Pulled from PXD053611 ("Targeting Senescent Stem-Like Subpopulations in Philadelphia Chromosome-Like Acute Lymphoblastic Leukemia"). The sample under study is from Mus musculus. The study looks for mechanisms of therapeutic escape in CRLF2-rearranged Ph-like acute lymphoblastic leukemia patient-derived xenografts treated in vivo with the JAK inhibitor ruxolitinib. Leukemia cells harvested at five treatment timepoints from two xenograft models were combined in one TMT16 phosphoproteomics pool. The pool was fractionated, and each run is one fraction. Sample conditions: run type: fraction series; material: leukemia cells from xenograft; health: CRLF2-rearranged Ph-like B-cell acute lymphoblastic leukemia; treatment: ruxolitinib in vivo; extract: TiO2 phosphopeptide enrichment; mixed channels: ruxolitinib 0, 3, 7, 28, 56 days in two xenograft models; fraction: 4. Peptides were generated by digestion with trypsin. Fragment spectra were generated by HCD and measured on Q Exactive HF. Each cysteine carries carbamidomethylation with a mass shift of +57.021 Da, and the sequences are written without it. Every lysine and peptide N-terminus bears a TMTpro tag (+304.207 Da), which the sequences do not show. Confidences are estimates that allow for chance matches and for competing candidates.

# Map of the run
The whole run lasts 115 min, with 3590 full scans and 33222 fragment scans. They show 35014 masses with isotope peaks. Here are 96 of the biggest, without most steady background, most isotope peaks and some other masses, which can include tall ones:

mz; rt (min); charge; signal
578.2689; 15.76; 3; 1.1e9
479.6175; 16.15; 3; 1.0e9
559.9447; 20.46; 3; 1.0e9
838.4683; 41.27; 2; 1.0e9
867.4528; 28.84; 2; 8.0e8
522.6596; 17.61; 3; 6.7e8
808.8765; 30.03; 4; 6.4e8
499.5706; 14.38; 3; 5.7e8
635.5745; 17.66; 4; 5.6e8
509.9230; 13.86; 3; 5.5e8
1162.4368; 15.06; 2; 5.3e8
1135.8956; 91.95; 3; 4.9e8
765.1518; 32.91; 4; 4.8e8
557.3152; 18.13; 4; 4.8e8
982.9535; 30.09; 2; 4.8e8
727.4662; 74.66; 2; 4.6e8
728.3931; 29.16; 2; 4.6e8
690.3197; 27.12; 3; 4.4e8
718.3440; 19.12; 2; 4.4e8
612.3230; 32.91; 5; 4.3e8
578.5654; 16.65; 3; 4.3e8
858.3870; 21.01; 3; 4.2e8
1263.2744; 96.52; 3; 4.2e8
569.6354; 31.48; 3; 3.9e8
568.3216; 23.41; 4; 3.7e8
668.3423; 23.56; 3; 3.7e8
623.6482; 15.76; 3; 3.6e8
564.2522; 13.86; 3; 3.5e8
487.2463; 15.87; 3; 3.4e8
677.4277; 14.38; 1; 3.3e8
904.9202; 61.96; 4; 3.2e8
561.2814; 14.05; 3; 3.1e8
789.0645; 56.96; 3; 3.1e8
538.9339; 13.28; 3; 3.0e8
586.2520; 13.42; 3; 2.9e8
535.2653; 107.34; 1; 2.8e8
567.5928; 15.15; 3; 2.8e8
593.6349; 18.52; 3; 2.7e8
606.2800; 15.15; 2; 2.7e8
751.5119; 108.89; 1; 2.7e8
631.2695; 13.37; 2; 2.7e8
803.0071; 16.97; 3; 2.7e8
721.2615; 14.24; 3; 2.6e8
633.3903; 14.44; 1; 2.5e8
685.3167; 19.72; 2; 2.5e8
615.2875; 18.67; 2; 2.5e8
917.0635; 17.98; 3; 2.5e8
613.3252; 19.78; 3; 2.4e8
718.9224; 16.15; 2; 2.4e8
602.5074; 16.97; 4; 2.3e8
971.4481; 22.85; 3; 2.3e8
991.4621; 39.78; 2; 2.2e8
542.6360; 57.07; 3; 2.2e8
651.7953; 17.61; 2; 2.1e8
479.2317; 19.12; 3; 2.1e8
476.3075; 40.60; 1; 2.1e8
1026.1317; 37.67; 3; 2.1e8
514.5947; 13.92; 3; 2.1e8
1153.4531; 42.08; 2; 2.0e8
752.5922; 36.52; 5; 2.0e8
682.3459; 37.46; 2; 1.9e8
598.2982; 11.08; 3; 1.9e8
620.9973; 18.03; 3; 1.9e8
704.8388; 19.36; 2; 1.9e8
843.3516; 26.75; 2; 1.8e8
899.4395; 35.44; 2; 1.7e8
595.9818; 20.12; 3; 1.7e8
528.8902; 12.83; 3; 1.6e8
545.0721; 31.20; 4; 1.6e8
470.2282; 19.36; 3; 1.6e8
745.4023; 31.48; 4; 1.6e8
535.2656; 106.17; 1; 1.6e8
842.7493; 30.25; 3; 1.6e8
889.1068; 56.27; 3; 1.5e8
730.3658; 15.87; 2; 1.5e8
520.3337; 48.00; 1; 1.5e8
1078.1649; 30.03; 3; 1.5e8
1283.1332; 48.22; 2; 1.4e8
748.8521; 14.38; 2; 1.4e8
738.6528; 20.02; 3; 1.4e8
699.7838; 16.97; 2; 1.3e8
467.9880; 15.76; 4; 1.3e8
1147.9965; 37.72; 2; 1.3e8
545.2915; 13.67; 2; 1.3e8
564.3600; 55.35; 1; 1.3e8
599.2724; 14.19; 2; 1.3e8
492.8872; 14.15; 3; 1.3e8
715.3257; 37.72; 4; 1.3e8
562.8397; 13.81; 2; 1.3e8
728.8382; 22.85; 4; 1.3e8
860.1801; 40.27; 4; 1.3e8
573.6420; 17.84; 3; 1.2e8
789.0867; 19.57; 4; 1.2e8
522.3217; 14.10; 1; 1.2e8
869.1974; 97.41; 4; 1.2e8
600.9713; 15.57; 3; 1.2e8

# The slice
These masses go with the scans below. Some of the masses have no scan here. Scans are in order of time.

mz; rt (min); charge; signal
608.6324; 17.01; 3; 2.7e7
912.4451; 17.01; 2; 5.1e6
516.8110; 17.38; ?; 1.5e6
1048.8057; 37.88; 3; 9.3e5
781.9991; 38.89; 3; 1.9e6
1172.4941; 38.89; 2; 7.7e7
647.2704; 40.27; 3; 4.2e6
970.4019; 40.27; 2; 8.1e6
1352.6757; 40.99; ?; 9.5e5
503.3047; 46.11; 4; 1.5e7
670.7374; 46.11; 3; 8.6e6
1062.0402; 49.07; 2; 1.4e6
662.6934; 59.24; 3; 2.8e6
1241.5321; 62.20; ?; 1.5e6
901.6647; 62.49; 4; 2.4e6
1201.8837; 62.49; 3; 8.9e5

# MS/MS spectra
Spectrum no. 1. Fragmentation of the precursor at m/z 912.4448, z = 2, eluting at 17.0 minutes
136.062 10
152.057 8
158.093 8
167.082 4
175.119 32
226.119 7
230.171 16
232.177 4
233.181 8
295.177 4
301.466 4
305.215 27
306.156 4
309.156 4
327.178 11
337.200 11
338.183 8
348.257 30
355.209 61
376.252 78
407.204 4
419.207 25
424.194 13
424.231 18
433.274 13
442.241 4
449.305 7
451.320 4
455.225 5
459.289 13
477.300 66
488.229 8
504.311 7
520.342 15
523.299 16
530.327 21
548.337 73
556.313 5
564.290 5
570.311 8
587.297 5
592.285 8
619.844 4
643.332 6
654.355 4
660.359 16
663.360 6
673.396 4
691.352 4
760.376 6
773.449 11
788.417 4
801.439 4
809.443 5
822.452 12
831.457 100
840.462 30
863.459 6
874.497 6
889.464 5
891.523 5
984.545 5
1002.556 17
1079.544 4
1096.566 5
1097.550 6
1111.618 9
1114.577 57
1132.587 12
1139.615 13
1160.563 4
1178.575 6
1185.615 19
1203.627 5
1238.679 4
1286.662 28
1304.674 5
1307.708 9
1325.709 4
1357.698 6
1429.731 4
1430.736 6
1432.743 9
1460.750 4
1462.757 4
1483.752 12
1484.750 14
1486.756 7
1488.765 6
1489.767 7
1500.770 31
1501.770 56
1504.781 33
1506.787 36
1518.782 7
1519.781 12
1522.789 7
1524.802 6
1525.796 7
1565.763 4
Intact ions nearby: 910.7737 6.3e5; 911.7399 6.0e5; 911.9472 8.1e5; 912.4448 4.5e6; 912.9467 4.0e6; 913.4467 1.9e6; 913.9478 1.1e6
Candidate peptides:
  ATAPQTQHVS(+79.97)PM(+15.99)R (99%)
Ion assignments: 175.119 is y1, 419.207 is y3, 376.252 is b1, 477.300 is b2, 548.337 is b3, 773.449 is b5, 874.497 is b6, 1002.556 is b7, 1139.615 is b8, 570.311 is b8++, 1238.679 is b9, 619.844 is b9++, 158.093 is y1-NH3, 355.209 is y3-CH4SO, 488.229 is y4-H3PO4, 587.297 is y5-H3PO4, 1178.575 is y10-H3PO4, 459.289 is b2-H2O, 530.327 is b3-H2O, 984.545 is b7-H2O, 1307.708 is b10-H3PO4, 654.355 is b10-H3PO4++, 348.257 is a1, 449.305 is a2, 520.342 is a3, 1111.618 is a8, 863.459 is prec-H3PO4++, 455.225 is internal-PQTQ, 592.285 is internal-PQTQH, 691.352 is internal-PQTQHV, 305.215 is whole tag

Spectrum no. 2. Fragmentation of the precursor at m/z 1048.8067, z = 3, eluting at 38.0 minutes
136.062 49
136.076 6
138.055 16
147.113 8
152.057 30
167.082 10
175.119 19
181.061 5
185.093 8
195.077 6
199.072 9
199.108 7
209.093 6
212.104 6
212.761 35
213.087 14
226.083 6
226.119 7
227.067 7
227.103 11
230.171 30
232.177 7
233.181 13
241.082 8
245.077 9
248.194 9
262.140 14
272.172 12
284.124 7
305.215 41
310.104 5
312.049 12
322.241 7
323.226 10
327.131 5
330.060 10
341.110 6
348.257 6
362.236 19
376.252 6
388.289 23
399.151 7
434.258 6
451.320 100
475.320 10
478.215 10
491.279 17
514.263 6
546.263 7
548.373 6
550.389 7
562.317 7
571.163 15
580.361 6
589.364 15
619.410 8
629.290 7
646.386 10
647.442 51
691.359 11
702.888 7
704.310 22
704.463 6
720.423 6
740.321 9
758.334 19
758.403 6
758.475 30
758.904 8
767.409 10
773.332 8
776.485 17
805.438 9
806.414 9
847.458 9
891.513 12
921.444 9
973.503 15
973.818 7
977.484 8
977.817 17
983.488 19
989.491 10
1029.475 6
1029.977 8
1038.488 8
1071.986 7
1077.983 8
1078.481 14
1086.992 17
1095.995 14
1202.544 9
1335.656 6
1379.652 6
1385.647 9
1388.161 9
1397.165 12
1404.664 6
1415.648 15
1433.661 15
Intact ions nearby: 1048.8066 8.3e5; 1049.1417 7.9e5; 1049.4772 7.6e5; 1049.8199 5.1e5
Candidate peptides: no reliable match

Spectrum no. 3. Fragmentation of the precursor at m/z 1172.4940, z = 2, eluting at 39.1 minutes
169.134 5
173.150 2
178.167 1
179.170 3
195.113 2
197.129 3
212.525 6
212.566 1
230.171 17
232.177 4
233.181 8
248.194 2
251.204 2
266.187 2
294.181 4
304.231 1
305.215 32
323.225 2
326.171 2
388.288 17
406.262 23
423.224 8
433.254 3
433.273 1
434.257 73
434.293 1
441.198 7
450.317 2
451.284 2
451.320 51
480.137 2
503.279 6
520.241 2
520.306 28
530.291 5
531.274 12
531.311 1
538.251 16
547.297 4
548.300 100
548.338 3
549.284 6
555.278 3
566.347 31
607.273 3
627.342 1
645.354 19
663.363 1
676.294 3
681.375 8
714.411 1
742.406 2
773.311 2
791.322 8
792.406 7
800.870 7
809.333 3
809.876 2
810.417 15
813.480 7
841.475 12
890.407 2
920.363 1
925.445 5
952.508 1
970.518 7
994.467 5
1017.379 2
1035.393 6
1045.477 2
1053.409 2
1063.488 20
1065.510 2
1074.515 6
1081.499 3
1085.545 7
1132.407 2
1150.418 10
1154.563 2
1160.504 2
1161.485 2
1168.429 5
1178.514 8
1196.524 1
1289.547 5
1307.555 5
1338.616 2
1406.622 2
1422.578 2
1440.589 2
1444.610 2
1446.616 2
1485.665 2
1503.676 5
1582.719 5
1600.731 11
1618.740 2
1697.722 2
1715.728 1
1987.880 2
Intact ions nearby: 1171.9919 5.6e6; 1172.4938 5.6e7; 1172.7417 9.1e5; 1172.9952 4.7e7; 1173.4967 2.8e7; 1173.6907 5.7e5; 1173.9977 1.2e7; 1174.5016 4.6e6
Candidate peptides:
  ENPPVEDS(+79.97)S(+79.97)DEDDK (99%)
Ion assignments: 451.320 is y1, 566.347 is y2, 681.375 is y3, 810.417 is y4, 925.445 is y5, 434.257 is b1, 548.300 is b2, 645.354 is b3, 742.406 is b4, 841.475 is b5, 970.518 is b6, 1085.545 is b7, 434.293 is y1-NH3, 548.338 is y2-H2O, 663.363 is y3-H2O, 792.406 is y4-H2O, 994.467 is y6-H3PO4, 530.291 is b2-H2O, 531.274 is b2-NH3, 627.342 is b3-H2O, 952.508 is b6-H2O, 1154.563 is b8-H3PO4, 406.262 is a1, 520.306 is a2, 714.411 is a4, 813.480 is a5, 169.134 is internal-PV-CO, 195.113 is internal-PP, 197.129 is internal-PV, 294.181 is internal-PPV, 326.171 is internal-PVE, 423.224 is internal-PPVE, 441.198 is internal-PVED, 538.251 is internal-PPVED, 305.215 is whole tag

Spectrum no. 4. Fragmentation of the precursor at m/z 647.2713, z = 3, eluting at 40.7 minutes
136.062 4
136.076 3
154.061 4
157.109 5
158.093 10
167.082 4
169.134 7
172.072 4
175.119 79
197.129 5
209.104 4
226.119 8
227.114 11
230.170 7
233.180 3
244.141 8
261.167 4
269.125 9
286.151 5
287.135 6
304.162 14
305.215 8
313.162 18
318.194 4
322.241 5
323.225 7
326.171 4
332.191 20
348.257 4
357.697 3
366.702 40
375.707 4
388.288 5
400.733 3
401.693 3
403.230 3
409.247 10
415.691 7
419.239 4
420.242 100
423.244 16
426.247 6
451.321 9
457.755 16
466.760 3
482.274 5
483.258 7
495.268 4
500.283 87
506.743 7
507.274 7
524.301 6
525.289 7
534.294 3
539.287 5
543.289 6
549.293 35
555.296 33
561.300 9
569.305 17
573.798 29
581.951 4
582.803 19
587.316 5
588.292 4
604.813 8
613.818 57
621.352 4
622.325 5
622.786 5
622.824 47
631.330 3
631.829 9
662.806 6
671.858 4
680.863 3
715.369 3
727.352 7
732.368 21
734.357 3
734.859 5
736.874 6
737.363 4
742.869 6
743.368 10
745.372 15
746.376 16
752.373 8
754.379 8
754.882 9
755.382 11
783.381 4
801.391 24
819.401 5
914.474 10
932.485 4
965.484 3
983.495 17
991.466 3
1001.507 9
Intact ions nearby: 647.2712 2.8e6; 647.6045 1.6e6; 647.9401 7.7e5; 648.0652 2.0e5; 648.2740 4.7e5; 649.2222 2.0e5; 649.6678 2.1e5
Candidate peptides:
  DSRS(+79.97)LS(+79.97)YS(+79.97)PVER (95%)
Ion assignments: 175.119 is y1, 304.162 is y2, 403.230 is y3, 500.283 is y4, 420.242 is b1, 507.274 is b2, 332.191 is b3++, 415.691 is b4++, 157.109 is y1-H2O, 158.093 is y1-NH3, 286.151 is y2-H2O, 287.135 is y2-NH3, 482.274 is y4-H2O, 483.258 is y4-NH3, 569.305 is y5-H3PO4, 732.368 is y6-H3PO4, 366.702 is b4-H3PO4++, 423.244 is b5-H3PO4++, 506.743 is b6-H3PO4++, 326.171 is internal-PVE, 136.076 is Imm-Y, 305.215 is whole tag

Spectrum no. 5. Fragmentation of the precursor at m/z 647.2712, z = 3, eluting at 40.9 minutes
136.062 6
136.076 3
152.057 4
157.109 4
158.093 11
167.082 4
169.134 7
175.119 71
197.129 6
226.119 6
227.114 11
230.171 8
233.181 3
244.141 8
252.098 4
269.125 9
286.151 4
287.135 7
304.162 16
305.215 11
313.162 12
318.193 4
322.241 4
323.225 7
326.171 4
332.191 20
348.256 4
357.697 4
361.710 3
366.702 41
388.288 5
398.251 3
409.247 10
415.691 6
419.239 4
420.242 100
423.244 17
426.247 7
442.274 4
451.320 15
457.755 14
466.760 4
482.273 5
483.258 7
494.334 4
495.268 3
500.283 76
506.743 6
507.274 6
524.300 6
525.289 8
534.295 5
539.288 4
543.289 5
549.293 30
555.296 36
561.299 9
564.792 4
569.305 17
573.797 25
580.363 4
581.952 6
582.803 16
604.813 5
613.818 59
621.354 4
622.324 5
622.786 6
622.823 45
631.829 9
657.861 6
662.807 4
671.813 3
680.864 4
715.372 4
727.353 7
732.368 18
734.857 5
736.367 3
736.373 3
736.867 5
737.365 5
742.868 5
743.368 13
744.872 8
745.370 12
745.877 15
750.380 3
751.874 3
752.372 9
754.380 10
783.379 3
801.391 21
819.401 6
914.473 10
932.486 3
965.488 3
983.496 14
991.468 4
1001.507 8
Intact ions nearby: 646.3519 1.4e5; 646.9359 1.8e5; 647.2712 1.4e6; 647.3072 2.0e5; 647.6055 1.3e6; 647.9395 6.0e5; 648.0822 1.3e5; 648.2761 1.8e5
Same precursor as scan 4 and at about the same time. Shared peaks include that scan's b1, b2, b3++, b4++, y1, y2 and y4.
Candidate peptides:
  DSRS(+79.97)LS(+79.97)YS(+79.97)PVER (95%)
  DSRS(+79.97)LSY(+79.97)S(+79.97)PVER (5%)
Positional isomers that this scan does not fully resolve.
Ion assignments (first sequence): 175.119 is y1, 304.162 is y2, 500.283 is y4, 420.242 is b1, 507.274 is b2, 332.191 is b3++, 415.691 is b4++, 157.109 is y1-H2O, 158.093 is y1-NH3, 286.151 is y2-H2O, 287.135 is y2-NH3, 482.273 is y4-H2O, 483.258 is y4-NH3, 569.305 is y5-H3PO4, 732.368 is y6-H3PO4, 366.702 is b4-H3PO4++, 423.244 is b5-H3PO4++, 506.743 is b6-H3PO4++, 326.171 is internal-PVE, 136.076 is Imm-Y, 305.215 is whole tag

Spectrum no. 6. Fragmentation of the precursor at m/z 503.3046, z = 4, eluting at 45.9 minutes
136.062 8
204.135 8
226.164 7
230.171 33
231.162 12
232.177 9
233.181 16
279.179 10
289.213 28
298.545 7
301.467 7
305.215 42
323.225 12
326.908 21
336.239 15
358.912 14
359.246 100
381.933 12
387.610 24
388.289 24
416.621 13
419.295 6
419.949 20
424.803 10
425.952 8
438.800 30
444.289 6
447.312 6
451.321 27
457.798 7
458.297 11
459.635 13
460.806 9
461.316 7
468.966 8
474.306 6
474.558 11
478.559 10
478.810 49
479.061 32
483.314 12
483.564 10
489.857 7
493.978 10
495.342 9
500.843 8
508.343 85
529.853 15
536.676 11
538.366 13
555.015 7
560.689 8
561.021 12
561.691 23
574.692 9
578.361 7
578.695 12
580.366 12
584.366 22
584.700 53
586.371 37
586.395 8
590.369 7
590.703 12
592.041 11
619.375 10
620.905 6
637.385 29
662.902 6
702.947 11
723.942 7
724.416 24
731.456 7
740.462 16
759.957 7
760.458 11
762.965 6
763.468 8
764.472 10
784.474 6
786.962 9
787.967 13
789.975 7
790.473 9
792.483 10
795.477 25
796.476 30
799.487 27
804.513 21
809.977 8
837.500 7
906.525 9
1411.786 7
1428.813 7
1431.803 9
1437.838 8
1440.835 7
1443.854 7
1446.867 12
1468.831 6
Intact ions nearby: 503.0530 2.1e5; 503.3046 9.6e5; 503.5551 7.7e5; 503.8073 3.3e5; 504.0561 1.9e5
Candidate peptides:
  RKLS(+79.97)LSEGK (99%)
Ion assignments: 451.321 is y1, 226.164 is y1++, 508.343 is y2, 637.385 is y3, 724.416 is y4, 837.500 is y5, 461.316 is b1, 231.162 is b1++, 447.312 is b2++, 298.545 is b2+++, 336.239 is b3+++, 619.375 is y3-H2O, 906.525 is y6-H3PO4, 438.800 is b2-NH3++, 495.342 is b3-NH3++, 538.366 is b4-H3PO4++, 702.947 is b7-H3PO4++, 731.456 is b8-H3PO4++, 478.810 is prec-H3PO4++++, 305.215 is whole tag, 479.061 is prec-H3PO4++++ isotope

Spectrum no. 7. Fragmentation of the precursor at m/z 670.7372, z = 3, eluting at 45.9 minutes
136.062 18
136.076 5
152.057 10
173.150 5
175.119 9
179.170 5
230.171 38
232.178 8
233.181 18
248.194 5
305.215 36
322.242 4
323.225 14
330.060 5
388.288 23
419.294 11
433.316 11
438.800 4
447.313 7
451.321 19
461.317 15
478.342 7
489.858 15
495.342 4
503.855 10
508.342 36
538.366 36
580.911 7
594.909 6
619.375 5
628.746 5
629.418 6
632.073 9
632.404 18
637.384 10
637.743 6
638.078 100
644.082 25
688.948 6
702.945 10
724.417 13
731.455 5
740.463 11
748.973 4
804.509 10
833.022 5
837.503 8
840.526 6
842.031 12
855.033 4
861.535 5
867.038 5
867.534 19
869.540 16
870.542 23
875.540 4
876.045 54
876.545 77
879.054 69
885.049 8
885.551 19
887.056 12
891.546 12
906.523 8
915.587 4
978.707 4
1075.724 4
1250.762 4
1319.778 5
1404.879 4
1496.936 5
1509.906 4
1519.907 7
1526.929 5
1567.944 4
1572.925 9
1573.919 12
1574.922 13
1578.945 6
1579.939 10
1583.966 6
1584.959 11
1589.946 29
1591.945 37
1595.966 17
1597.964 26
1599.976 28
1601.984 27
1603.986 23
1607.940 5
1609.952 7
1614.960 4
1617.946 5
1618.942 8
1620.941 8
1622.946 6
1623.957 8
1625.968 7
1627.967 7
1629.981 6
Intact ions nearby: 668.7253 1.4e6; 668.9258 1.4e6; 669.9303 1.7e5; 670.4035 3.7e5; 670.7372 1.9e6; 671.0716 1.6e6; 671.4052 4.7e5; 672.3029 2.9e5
The same neutral mass as scan 6, at another charge and at about the same time. Shared peaks include that scan's b1, b2++, y1, y2, y3, y4 and y5.
Candidate peptides:
  RKLS(+79.97)LSEGK (99%)
Ion assignments: 451.321 is y1, 508.342 is y2, 637.384 is y3, 724.417 is y4, 837.503 is y5, 461.317 is b1, 447.313 is b2++, 503.855 is b3++, 619.375 is y3-H2O, 906.523 is y6-H3PO4, 438.800 is b2-NH3++, 495.342 is b3-NH3++, 1075.724 is b4-H3PO4, 538.366 is b4-H3PO4++, 594.909 is b5-H3PO4++, 1404.879 is b7-H3PO4, 702.945 is b7-H3PO4++, 731.455 is b8-H3PO4++, 978.707 is a3, 638.078 is prec-H3PO4+++, 305.215 is whole tag

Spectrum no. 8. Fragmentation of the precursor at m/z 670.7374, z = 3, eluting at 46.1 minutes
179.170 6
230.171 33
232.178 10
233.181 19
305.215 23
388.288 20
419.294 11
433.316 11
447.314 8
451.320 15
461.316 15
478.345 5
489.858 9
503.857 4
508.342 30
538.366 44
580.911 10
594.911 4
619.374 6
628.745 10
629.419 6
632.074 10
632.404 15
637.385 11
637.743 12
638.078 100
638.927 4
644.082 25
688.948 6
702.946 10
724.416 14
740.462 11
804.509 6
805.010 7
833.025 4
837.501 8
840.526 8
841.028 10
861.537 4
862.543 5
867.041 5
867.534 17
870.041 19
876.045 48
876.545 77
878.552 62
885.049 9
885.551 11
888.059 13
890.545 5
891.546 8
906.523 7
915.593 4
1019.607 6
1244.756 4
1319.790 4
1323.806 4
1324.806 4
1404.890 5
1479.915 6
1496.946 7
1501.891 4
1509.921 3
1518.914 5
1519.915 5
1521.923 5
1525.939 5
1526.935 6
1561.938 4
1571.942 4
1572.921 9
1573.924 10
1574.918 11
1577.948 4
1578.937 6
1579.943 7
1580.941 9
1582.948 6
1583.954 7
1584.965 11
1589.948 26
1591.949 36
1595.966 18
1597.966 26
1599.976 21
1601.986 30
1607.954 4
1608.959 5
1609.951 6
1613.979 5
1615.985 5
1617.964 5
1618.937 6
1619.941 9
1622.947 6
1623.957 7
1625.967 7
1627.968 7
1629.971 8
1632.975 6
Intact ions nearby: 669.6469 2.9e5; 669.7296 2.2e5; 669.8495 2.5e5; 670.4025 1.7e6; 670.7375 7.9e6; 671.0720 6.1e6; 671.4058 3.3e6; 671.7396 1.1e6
Same precursor as scan 7 and at about the same time. Shared peaks include scan 7's b1, b2++, b3++, y1, y2, y3, y4 and y5.
Candidate peptides:
  RKLS(+79.97)LSEGK (99%)
Ion assignments: 451.320 is y1, 508.342 is y2, 637.385 is y3, 724.416 is y4, 837.501 is y5, 461.316 is b1, 447.314 is b2++, 503.857 is b3++, 619.374 is y3-H2O, 906.523 is y6-H3PO4, 1019.607 is y7-H3PO4, 538.366 is b4-H3PO4++, 594.911 is b5-H3PO4++, 1404.890 is b7-H3PO4, 702.946 is b7-H3PO4++, 638.078 is prec-H3PO4+++, 305.215 is whole tag

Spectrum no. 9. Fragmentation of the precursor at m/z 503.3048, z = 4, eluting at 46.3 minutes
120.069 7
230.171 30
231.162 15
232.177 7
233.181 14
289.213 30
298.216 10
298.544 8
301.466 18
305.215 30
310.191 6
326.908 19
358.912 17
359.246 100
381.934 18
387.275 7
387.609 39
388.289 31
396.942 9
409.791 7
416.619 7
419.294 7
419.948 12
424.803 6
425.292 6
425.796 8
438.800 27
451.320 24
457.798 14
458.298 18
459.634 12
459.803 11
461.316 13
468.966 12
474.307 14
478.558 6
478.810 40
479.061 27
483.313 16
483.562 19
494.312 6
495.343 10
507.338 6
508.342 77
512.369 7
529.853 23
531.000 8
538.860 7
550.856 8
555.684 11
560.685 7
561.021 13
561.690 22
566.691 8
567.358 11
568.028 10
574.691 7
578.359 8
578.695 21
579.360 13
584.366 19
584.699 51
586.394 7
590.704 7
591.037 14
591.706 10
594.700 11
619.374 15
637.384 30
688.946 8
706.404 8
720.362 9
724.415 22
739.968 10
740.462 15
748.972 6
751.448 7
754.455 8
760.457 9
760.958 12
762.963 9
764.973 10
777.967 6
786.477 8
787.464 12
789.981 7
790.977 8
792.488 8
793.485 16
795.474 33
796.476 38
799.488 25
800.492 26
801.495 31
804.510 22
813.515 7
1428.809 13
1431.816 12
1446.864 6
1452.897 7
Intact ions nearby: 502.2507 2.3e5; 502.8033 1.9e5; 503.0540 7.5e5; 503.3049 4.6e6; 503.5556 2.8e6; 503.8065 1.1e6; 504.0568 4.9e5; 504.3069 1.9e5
Same neutral mass as scan 8, in a different charge state and at about the same time. Recurring here: scan 8's b1, y1, y2, y3 and y4.
Candidate peptides:
  RKLS(+79.97)LSEGK (90%)
  RKLSLS(+79.97)EGK (10%)
Positional isomers that this scan does not fully resolve.
Ion assignments (first sequence): 451.320 is y1, 508.342 is y2, 637.384 is y3, 724.415 is y4, 461.316 is b1, 231.162 is b1++, 298.544 is b2+++, 619.374 is y3-H2O, 310.191 is y3-H2O++, 706.404 is y4-H2O, 438.800 is b2-NH3++, 495.343 is b3-NH3++, 478.810 is prec-H3PO4++++, 305.215 is whole tag, 479.061 is prec-H3PO4++++ isotope

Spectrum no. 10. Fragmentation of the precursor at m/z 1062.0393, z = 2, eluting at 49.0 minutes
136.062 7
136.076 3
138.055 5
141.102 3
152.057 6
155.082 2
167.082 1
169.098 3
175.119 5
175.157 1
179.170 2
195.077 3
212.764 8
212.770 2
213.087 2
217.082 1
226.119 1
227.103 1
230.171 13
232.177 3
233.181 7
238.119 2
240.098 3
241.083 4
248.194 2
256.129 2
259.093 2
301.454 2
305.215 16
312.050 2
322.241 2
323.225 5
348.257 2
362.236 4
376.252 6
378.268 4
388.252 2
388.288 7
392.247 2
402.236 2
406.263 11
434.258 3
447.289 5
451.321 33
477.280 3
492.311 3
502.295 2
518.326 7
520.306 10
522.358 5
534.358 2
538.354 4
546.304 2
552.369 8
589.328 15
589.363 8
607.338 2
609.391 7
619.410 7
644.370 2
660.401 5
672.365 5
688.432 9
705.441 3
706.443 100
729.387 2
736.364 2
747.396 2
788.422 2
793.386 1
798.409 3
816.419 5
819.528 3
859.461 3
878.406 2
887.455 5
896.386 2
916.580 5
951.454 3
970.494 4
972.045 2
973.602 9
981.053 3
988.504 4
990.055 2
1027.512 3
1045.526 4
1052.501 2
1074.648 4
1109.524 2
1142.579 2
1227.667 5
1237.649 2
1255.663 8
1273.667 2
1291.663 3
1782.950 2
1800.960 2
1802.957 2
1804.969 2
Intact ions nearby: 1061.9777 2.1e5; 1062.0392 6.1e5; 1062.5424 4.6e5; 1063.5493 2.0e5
Candidate peptides:
  TNS(+79.97)M(+15.99)GSATGPLPGTK (55%)
  TNSM(+15.99)GS(+79.97)ATGPLPGTK (45%)
Positional isomers that this scan does not fully resolve.
Ion assignments (first sequence): 451.321 is y1, 552.369 is y2, 609.391 is y3, 706.443 is y4, 819.528 is y5, 916.580 is y6, 973.602 is y7, 1074.648 is y8, 406.263 is b1, 520.306 is b2, 534.358 is y2-H2O, 688.432 is y4-H2O, 502.295 is b2-H2O, 589.328 is b3-H3PO4, 736.364 is b4-H3PO4, 793.386 is b5-H3PO4, 951.454 is b7-H3PO4, 1052.501 is b8-H3PO4, 1109.524 is b9-H3PO4, 378.268 is a1, 492.311 is a2, 155.082 is internal-GP, 238.119 is internal-TGP-H2O, 256.129 is internal-TGP, 305.215 is whole tag

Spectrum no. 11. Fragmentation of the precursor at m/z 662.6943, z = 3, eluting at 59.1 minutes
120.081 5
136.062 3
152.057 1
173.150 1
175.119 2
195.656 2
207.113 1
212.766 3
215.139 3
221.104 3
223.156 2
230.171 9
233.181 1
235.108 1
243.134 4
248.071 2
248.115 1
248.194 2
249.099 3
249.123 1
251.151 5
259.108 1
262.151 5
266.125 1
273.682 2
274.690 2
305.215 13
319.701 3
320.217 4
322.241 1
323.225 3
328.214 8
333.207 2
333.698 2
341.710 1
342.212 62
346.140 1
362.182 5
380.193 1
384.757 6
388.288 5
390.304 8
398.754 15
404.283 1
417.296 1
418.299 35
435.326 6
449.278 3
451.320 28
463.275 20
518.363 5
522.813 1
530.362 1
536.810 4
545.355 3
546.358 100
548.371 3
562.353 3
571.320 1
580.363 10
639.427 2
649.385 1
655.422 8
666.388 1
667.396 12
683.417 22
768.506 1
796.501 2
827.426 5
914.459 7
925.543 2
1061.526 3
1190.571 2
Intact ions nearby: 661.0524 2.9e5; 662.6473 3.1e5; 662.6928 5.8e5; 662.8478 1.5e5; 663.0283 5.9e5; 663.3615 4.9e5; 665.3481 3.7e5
Candidate peptides:
  IQHLEFSCSEK (99%)
Ion assignments: 451.320 is y1, 580.363 is y2, 667.396 is y3, 827.426 is y4, 914.459 is y5, 1061.526 is y6, 1190.571 is y7, 418.299 is b1, 546.358 is b2, 683.417 is b3, 342.212 is b3++, 796.501 is b4, 398.754 is b4++, 925.543 is b5, 463.275 is b5++, 536.810 is b6++, 562.353 is y2-H2O, 649.385 is y3-H2O, 666.388 is b3-NH3, 333.207 is b3-H2O++, 333.698 is b3-NH3++, 571.320 is b7-H2O++, 390.304 is a1, 518.363 is a2, 655.422 is a3, 768.506 is a4, 207.113 is internal-FS-CO, 215.139 is internal-LE-CO, 223.156 is internal-HL-CO, 235.108 is internal-FS, 243.134 is internal-LE, 248.071 is internal-SC, 251.151 is internal-HL, 266.125 is internal-QH, 362.182 is internal-HLE-H2O, 380.193 is internal-HLE, 120.081 is Imm-F, 305.215 is whole tag

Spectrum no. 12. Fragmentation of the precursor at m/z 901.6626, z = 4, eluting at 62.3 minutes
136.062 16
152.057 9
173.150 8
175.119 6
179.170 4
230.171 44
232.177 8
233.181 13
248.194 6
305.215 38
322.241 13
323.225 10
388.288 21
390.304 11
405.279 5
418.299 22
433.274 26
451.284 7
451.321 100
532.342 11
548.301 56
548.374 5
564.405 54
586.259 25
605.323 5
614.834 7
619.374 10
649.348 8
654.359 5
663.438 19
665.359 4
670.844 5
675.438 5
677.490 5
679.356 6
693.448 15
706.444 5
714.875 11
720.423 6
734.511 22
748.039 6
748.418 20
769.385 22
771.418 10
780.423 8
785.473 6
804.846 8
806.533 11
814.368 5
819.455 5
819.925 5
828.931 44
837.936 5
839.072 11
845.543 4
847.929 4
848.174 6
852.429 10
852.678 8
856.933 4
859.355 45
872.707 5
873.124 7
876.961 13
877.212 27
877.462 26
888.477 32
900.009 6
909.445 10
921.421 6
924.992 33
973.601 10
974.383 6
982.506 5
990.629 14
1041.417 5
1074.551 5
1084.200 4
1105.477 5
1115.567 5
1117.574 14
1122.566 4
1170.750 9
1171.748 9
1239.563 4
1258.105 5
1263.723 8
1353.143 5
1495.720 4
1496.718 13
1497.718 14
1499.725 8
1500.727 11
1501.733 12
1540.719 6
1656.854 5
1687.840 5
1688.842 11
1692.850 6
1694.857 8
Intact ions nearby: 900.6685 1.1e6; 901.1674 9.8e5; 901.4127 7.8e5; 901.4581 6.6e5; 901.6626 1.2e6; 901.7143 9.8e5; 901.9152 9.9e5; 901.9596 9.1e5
Candidate peptides:
  QN(+0.98)GS(+79.97)NDSDRY(+79.97)SDNDEDSKIELK at M+1 (90%)
Ion assignments: 451.321 is y1, 564.405 is y2, 693.448 is y3, 806.533 is y4, 663.438 is y6++, 785.473 is y8++, 900.009 is y10++, 839.072 is y15+++, 433.274 is b1, 548.301 is b2, 605.323 is b3, 675.438 is y3-H2O, 1105.477 is b8-H3PO4, 405.279 is a1, 305.215 is whole tag

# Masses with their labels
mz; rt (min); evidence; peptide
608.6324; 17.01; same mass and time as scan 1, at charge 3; ATAPQTQHVS(+79.97)PM(+15.99)R
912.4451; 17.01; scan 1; ATAPQTQHVS(+79.97)PM(+15.99)R
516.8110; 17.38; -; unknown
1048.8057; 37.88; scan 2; unknown
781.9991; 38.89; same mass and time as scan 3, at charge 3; ENPPVEDS(+79.97)S(+79.97)DEDDK
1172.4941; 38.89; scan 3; ENPPVEDS(+79.97)S(+79.97)DEDDK
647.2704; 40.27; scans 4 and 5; DSRS(+79.97)LS(+79.97)YS(+79.97)PVER
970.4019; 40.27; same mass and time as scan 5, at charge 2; DSRS(+79.97)LS(+79.97)YS(+79.97)PVER (site uncertain)
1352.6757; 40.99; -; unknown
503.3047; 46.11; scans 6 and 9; RKLS(+79.97)LSEGK
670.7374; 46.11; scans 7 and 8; RKLS(+79.97)LSEGK
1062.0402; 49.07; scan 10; TNS(+79.97)M(+15.99)GSATGPLPGTK (site uncertain)
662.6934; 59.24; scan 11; IQHLEFSCSEK
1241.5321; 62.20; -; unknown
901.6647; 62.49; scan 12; QN(+0.98)GS(+79.97)NDSDRY(+79.97)SDNDEDSKIELK at M+1
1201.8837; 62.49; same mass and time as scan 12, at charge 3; QN(+0.98)GS(+79.97)NDSDRY(+79.97)SDNDEDSKIELK at M+1